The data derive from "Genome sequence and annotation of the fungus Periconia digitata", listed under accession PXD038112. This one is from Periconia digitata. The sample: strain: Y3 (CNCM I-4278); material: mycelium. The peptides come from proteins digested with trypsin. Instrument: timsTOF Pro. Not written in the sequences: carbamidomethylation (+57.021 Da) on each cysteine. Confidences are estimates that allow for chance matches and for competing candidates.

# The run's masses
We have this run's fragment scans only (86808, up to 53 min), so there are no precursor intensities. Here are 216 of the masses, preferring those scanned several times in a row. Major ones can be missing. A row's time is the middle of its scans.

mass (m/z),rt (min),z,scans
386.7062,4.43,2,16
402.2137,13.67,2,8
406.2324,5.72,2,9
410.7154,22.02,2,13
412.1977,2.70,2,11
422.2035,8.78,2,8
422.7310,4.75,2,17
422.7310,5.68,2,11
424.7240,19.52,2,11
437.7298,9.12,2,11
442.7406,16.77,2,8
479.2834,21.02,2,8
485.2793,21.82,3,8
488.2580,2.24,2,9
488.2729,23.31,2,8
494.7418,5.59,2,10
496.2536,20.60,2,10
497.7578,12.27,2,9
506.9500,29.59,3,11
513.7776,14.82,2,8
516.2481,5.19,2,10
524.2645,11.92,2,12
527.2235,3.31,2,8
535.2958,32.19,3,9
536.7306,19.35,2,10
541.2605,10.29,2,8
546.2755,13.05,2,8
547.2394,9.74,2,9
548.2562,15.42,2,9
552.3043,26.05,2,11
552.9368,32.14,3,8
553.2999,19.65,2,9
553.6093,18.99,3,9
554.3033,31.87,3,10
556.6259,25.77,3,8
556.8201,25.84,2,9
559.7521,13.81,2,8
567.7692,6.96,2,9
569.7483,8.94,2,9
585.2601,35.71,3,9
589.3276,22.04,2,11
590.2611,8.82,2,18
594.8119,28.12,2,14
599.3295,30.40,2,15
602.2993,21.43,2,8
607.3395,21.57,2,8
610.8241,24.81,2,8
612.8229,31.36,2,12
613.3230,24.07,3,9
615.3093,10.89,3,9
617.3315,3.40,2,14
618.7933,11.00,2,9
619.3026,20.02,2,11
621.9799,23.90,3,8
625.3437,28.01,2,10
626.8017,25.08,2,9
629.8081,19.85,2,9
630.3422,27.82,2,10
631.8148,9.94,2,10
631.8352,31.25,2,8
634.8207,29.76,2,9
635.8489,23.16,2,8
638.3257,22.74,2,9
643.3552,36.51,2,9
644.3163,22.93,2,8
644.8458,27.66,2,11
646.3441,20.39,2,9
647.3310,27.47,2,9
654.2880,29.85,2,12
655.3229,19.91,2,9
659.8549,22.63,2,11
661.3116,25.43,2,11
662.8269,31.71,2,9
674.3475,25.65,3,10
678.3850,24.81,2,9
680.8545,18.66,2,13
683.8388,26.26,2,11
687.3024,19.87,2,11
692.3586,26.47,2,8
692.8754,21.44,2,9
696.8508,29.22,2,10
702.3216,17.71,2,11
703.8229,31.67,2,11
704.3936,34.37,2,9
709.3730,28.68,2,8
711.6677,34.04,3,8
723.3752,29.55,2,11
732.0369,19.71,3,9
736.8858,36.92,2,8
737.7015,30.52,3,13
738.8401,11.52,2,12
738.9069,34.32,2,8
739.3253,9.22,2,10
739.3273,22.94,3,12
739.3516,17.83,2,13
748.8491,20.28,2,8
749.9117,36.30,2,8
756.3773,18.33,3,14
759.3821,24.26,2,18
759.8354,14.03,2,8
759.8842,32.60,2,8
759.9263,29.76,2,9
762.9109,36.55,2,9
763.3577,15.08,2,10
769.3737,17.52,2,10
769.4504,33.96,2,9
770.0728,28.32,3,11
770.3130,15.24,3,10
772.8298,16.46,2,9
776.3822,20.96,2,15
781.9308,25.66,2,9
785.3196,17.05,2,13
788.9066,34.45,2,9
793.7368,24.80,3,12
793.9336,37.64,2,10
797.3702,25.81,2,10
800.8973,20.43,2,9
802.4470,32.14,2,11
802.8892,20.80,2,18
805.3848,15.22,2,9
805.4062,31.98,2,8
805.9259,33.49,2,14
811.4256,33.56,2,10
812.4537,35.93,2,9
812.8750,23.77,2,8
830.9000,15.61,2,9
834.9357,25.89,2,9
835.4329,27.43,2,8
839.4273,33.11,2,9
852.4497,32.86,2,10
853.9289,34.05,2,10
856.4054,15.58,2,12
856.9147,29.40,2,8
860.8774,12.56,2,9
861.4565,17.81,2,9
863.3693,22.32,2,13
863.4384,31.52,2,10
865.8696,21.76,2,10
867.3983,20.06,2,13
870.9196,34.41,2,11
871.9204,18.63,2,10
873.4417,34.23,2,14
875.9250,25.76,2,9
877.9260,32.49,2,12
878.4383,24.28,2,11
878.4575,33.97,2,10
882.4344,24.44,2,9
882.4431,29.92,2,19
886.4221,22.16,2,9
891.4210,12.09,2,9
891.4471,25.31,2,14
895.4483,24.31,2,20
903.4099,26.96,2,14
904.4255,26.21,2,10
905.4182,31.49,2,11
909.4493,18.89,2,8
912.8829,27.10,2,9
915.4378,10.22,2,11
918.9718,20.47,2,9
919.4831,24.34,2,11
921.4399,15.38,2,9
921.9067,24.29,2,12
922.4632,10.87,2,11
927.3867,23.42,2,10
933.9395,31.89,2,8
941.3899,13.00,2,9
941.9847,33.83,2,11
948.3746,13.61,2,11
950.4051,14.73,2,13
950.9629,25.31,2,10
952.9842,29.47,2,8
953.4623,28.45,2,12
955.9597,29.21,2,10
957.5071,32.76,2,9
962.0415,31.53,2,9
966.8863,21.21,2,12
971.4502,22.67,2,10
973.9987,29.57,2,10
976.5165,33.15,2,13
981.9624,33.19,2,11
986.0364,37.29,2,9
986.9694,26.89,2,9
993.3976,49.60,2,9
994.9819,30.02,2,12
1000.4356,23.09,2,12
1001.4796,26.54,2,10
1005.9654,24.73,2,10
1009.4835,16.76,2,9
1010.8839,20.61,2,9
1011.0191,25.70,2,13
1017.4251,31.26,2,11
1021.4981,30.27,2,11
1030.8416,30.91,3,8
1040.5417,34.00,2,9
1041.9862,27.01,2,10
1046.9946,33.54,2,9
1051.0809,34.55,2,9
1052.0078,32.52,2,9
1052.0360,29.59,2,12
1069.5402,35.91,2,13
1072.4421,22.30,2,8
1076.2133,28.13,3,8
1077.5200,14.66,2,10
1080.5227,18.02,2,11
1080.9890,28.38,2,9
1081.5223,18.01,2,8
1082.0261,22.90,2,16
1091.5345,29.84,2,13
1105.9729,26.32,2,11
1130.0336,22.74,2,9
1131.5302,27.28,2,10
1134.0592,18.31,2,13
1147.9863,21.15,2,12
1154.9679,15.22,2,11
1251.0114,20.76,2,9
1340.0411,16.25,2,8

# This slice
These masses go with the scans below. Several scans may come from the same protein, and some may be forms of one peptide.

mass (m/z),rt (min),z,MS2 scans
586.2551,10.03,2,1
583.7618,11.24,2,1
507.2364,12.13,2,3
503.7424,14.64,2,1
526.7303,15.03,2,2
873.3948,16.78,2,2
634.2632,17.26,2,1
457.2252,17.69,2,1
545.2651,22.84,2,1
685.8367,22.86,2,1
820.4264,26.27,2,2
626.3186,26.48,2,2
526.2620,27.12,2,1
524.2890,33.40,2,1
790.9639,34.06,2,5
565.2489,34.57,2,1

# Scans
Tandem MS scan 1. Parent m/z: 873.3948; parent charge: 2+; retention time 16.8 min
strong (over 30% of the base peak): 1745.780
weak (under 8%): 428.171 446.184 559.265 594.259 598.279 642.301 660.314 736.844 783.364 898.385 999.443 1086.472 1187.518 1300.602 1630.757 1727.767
Peaks accounted for:
  428.171 b5-H2O
  446.184 b5
  559.265 b6
  594.259 y11++
  642.301 b7-H2O
  660.314 b7
  736.844 y14++
  783.364 y7
  898.385 y8
  999.443 y9
  1086.472 y10
  1187.518 y11
  1300.602 y12
  1630.757 y16
  1745.780 p
Possible identities:
  DSATAITSTDGEHLGDR (near certain)
Protein: Uncharacterized protein (PDIGIT_LOCUS15501, A0A9W4UWN1)

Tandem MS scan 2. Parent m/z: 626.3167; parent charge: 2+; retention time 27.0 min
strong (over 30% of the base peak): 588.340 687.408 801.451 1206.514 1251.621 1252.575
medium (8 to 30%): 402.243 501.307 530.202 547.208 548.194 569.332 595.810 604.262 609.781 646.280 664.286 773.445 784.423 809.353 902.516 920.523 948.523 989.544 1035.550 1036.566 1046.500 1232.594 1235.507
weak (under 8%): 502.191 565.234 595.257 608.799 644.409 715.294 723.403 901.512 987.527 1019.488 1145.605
Peaks accounted for:
  402.243 y3
  501.307 y4
  547.208 b5-H2O
  548.194 b5-NH3
  588.340 y5
  646.280 b6-H2O
  664.286 b6
  687.408 y6
  784.423 y7-NH3
  801.451 y7
  948.523 y8
  1035.550 y9
  1251.621 p
Possible identities:
  ESSFNVSVLNR (near certain)
Protein: NmrA-like domain-containing protein (PDIGIT_LOCUS11371, A0A9W4UM61)

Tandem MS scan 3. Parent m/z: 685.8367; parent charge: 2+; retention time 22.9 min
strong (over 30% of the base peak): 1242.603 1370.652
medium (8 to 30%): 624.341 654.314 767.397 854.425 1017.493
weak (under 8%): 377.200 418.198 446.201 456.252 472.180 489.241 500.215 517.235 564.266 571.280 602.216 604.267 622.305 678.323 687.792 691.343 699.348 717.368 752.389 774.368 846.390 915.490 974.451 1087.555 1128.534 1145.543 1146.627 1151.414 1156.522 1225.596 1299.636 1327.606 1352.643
Peaks accounted for:
  446.201 GPQY internal
  489.241 a5
  500.215 b5-NH3
  517.235 b5
  564.266 y9-H2O++
  604.267 b6
  654.314 y5
  699.348 b7-H2O
  767.397 y6
  846.390 b8
  854.425 y7
  974.451 b9
  1017.493 y8
  1128.534 y9-NH3
  1145.543 y9
  1242.603 y10
  1299.636 y11
  1370.652 p
Possible identities:
  AGPQYSIEQLQH (near certain)
Protein: Uncharacterized protein (PDIGIT_LOCUS15501, A0A9W4UWN1)

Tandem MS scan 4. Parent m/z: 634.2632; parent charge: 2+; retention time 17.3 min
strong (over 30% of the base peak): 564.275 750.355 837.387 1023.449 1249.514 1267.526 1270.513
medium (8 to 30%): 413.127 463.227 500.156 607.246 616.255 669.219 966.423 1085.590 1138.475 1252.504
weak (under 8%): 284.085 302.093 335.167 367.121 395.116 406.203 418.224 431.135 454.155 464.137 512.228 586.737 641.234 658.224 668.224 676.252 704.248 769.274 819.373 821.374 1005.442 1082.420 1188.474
Peaks accounted for:
  284.085 b3-H2O
  302.093 b3
  413.127 b4-H2O
  431.135 b4
  463.227 y5
  500.156 b5-H2O
  512.228 y10++
  564.275 y6
  676.252 a6
  704.248 b6
  750.355 y7
  819.373 y8-H2O
  837.387 y8
  966.423 y9
  1005.442 y10-H2O
  1023.449 y10
  1138.475 y11
Possible identities:
  EDGESWTGAGMK (near certain)
Protein: Uncharacterized protein (PDIGIT_LOCUS15501, A0A9W4UWN1)

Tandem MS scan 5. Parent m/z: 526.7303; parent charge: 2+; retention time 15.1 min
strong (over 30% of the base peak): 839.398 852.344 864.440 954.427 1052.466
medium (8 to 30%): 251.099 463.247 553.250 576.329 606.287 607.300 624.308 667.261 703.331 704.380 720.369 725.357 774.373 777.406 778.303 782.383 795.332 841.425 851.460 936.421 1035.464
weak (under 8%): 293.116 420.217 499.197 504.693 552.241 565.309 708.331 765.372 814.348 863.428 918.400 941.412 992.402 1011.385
Peaks accounted for:
  552.241 y4
  667.261 y5
  778.303 y6-NH3
  795.332 y6
  852.344 y7
  1052.466 p
Possible identities:
  SLGQDDFDR (very likely)
Protein: Uncharacterized protein (PDIGIT_LOCUS15501, A0A9W4UWN1)

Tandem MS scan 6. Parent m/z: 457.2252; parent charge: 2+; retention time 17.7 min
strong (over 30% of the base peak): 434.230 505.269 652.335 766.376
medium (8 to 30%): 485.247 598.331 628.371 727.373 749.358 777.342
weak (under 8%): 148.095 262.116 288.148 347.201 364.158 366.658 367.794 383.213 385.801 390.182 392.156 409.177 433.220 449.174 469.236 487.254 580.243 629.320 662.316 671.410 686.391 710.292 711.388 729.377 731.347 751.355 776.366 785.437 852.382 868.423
Peaks accounted for:
  262.116 b2
  347.201 y3
  392.156 b3-NH3
  434.230 y4
  487.254 y5-H2O
  505.269 y5
  652.335 y6
  749.358 y7-NH3
  766.376 y7
Possible identities:
  FNFASATR (near certain)
Protein: Uncharacterized protein (PDIGIT_LOCUS15501, A0A9W4UWN1)

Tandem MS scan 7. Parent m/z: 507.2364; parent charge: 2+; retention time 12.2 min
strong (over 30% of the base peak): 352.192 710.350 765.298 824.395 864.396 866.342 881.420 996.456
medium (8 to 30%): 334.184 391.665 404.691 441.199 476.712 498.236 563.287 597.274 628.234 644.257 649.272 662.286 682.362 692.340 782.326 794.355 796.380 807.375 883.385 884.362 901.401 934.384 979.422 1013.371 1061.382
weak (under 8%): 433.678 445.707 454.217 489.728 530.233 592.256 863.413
Peaks accounted for: no ion series assigned
Possible identities: no reliable match

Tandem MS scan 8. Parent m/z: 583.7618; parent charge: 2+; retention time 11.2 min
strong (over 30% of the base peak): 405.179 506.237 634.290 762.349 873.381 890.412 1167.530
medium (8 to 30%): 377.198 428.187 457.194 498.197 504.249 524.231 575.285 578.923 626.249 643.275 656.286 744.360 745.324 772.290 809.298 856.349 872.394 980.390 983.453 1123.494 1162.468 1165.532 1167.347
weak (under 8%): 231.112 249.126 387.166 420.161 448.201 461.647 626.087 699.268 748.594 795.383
Peaks accounted for:
  249.126 a2
  377.198 y3
  387.166 b3-H2O
  405.179 b3
  506.237 y4
  634.290 y5
  643.275 b5-H2O
  744.360 y6-H2O
  745.324 y6-NH3
  762.349 y6
  872.394 y7-H2O
  873.381 y7-NH3
  890.412 y7
Possible identities:
  EFQQQEAMR (near certain)
Protein: Uncharacterized protein (PDIGIT_LOCUS15501, A0A9W4UWN1)

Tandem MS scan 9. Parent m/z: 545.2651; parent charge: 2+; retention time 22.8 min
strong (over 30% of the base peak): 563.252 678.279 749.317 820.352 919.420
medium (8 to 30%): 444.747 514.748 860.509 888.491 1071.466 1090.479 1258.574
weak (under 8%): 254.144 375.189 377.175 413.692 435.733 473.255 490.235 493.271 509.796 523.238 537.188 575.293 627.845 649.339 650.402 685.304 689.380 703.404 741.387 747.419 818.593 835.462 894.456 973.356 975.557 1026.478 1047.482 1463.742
Peaks accounted for:
  377.175 y3
  563.252 y4
  678.279 y5
  749.317 y6
  820.352 y7
  919.420 y8
Possible identities:
  GIVAADWSDR (near certain)
Protein: NmrA-like domain-containing protein (PDIGIT_LOCUS11371, A0A9W4UM61)

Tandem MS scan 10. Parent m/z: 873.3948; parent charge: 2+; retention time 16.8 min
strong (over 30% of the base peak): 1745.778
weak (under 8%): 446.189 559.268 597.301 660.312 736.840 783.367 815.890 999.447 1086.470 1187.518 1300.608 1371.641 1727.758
The same precursor as scan 1 and at about the same time. Recurring here: scan 1's b6, b7, y7, y9, y10, y11, y12 and y14++.
Peaks accounted for:
  446.189 b5
  559.268 b6
  597.301 y5
  660.312 b7
  736.840 y14++
  783.367 y7
  815.890 y16++
  999.447 y9
  1086.470 y10
  1187.518 y11
  1300.608 y12
  1371.641 y13
  1745.778 p
Possible identities:
  DSATAITSTDGEHLGDR (near certain)
Protein: Uncharacterized protein (PDIGIT_LOCUS15501, A0A9W4UWN1)

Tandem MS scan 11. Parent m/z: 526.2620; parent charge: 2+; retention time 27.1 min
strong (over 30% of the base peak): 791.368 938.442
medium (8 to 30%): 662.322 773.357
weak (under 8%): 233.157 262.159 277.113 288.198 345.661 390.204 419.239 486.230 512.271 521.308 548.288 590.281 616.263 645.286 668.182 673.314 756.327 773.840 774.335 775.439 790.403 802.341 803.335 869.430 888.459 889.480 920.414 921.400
Peaks accounted for:
  288.198 y2
  390.204 b3
  419.239 y3
  486.230 b4-H2O
  548.288 y4
  616.263 b5-NH3
  662.322 y5
  773.357 y6-H2O
  774.335 y6-NH3
  791.368 y6
  920.414 y7-H2O
  921.400 y7-NH3
  938.442 y7
Possible identities:
  LFENEMLR (near certain)
Protein: Uncharacterized protein (PDIGIT_LOCUS15501, A0A9W4UWN1)

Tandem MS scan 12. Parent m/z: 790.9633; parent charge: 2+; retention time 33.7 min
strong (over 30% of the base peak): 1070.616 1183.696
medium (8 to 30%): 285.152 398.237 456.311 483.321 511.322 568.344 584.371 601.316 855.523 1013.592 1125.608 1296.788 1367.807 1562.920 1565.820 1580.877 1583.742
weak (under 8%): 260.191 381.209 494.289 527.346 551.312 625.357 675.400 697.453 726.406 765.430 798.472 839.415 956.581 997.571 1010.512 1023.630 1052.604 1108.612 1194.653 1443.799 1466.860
Peaks accounted for:
  260.191 y2
  285.152 b3
  381.209 b4-NH3
  398.237 b4
  456.311 y4
  494.289 b5-NH3
  511.322 b5
  527.346 y5
  551.312 b6-NH3
  568.344 b6
  584.371 y6
  625.357 b7
  675.400 y15-H2O++
  697.453 y7
  726.406 b8
  765.430 b9-H2O
  855.523 y9
  956.581 y10
  997.571 b11
  1013.592 y11
  1052.604 y12-H2O
  1070.616 y12
  1108.612 b13-NH3
  1125.608 b13
  1183.696 y13
  1296.788 y14
  1367.807 y15
  1466.860 y16
Possible identities:
  NVALIGGTGTLGAPVLK (near certain)
Protein: NmrA-like domain-containing protein (PDIGIT_LOCUS11371, A0A9W4UM61)

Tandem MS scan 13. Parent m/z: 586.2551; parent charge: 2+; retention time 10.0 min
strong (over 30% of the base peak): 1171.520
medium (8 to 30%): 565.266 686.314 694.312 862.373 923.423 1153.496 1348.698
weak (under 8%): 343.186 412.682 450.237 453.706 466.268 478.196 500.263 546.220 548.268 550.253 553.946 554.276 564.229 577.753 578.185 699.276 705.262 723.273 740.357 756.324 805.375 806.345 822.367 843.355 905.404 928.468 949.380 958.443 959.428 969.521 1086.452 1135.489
Peaks accounted for:
  450.237 y3
  453.706 y7-NH3++
  478.196 b4
  565.266 y4
  577.753 p-NH3++
  694.312 y5
  822.367 y6
  905.404 y7-H2O
  923.423 y7
Possible identities:
  [Gln->pyro-Glu]-QHTQEDFQR (near certain)
Protein: Uncharacterized protein (PDIGIT_LOCUS15501, A0A9W4UWN1)

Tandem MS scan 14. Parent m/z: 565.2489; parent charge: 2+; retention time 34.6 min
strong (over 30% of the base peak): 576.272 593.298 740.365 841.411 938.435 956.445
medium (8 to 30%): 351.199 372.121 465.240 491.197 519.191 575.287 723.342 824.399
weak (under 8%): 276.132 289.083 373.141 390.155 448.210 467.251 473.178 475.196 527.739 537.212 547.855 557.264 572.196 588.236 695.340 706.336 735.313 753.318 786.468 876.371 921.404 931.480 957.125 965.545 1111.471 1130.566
Peaks accounted for: no ion series assigned
Possible identities: not identified

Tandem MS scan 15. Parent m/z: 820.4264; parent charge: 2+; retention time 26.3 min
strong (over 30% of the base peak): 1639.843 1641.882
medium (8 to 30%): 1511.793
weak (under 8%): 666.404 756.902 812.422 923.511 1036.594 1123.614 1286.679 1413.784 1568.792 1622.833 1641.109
Compared with scan 3, the neutral mass is about 269.18 Da heavier. Moved by the same mass: that scan's y5 to 923.511 (y7 here), y6 to 1036.594 (y8 here), y7 to 1123.614 (y9 here), y8 to 1286.679 (y10 here), y10 to 1511.793 (y12 here).
Peaks accounted for:
  666.404 y5
  923.511 y7
  1036.594 y8
  1123.614 y9
  1286.679 y10
  1511.793 y12
  1568.792 y13
  1639.843 p
Possible identities:
  AGPQYSIEQLQHLR (very likely)
Protein: Uncharacterized protein (PDIGIT_LOCUS15501, A0A9W4UWN1)

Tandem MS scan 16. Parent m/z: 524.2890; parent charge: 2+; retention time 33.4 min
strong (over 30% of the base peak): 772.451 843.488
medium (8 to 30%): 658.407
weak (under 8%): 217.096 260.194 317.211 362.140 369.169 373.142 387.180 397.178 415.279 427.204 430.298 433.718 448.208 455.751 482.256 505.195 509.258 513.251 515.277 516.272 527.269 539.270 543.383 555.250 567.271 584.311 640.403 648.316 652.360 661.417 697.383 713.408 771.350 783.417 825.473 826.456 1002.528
Peaks accounted for:
  260.194 y2
  317.211 y3
  373.142 b4-NH3
  430.298 y4
  505.195 b5
  515.277 p-H2O++
  543.383 y5
  640.403 y6-H2O
  658.407 y6
  771.350 b8-NH3
  772.451 y7
  825.473 y8-H2O
  826.456 y8-NH3
  843.488 y8
Possible identities:
  GFANDLLGLK (near certain)
Protein: NmrA-like domain-containing protein (PDIGIT_LOCUS11371, A0A9W4UM61)

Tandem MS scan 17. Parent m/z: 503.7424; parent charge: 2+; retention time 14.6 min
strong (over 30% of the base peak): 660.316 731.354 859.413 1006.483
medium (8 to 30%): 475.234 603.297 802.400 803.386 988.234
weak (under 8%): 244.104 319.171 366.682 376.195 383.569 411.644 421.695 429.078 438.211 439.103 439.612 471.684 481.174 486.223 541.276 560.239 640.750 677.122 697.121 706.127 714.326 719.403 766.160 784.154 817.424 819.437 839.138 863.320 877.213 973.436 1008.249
Peaks accounted for:
  421.695 y9-NH3++
  475.234 y4
  603.297 y5
  660.316 y6
  714.326 y7-NH3
  731.354 y7
  802.400 y8
  859.413 y9
  1006.483 p
Possible identities:
  FGAAGQGGWR (near certain)
Protein: Uncharacterized protein (PDIGIT_LOCUS15501, A0A9W4UWN1)

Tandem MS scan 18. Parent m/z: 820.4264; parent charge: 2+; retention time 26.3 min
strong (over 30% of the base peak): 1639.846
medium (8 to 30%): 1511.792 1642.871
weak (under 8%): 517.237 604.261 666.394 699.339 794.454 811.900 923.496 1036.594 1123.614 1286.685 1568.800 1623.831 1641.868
Same precursor as scan 15 and at about the same time. The peaks in common include that scan's y5, y7, y8, y9, y10, y12 and y13.
Peaks accounted for:
  517.237 b5
  604.261 b6
  666.394 y5
  699.339 b7-H2O
  794.454 y6
  811.900 p-NH3++
  923.496 y7
  1036.594 y8
  1123.614 y9
  1286.685 y10
  1511.792 y12
  1568.800 y13
  1639.846 p
Possible identities:
  AGPQYSIEQLQHLR (near certain)
Protein: Uncharacterized protein (PDIGIT_LOCUS15501, A0A9W4UWN1)

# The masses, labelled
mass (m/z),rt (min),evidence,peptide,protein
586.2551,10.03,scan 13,[Gln->pyro-Glu]-QHTQEDFQR,Uncharacterized protein (A0A9W4UWN1)
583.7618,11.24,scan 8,EFQQQEAMR,Uncharacterized protein (A0A9W4UWN1)
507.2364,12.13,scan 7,unlabelled,-
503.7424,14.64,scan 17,FGAAGQGGWR,Uncharacterized protein (A0A9W4UWN1)
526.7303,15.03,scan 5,SLGQDDFDR,Uncharacterized protein (A0A9W4UWN1)
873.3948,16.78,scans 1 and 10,DSATAITSTDGEHLGDR,Uncharacterized protein (A0A9W4UWN1)
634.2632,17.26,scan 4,EDGESWTGAGMK,Uncharacterized protein (A0A9W4UWN1)
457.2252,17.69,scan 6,FNFASATR,Uncharacterized protein (A0A9W4UWN1)
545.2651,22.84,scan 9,GIVAADWSDR,NmrA-like domain-containing protein (A0A9W4UM61)
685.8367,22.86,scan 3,AGPQYSIEQLQH,Uncharacterized protein (A0A9W4UWN1)
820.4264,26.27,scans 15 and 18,AGPQYSIEQLQHLR,Uncharacterized protein (A0A9W4UWN1)
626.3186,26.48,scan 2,ESSFNVSVLNR,NmrA-like domain-containing protein (A0A9W4UM61)
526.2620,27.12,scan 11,LFENEMLR,Uncharacterized protein (A0A9W4UWN1)
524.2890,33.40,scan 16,GFANDLLGLK,NmrA-like domain-containing protein (A0A9W4UM61)
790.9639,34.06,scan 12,NVALIGGTGTLGAPVLK,NmrA-like domain-containing protein (A0A9W4UM61)
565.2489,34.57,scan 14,unlabelled,-

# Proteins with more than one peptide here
- Scans 1, 3, 4, 5, 6, 8, 10, 11, 13, 15, 17 and 18: 10 peptides of Uncharacterized protein (PDIGIT_LOCUS15501, A0A9W4UWN1). These scans cover residues 2-15, 99-106, 112-128, 160-171, 175-183, 224-233, 271-279, 618-625 and 637-645 of its 836 residues.
- Scans 2, 9, 12 and 16: 4 peptides of NmrA-like domain-containing protein (PDIGIT_LOCUS11371, A0A9W4UM61). These scans cover residues 5-21, 25-35, 263-272 and 274-283 of its 300 residues.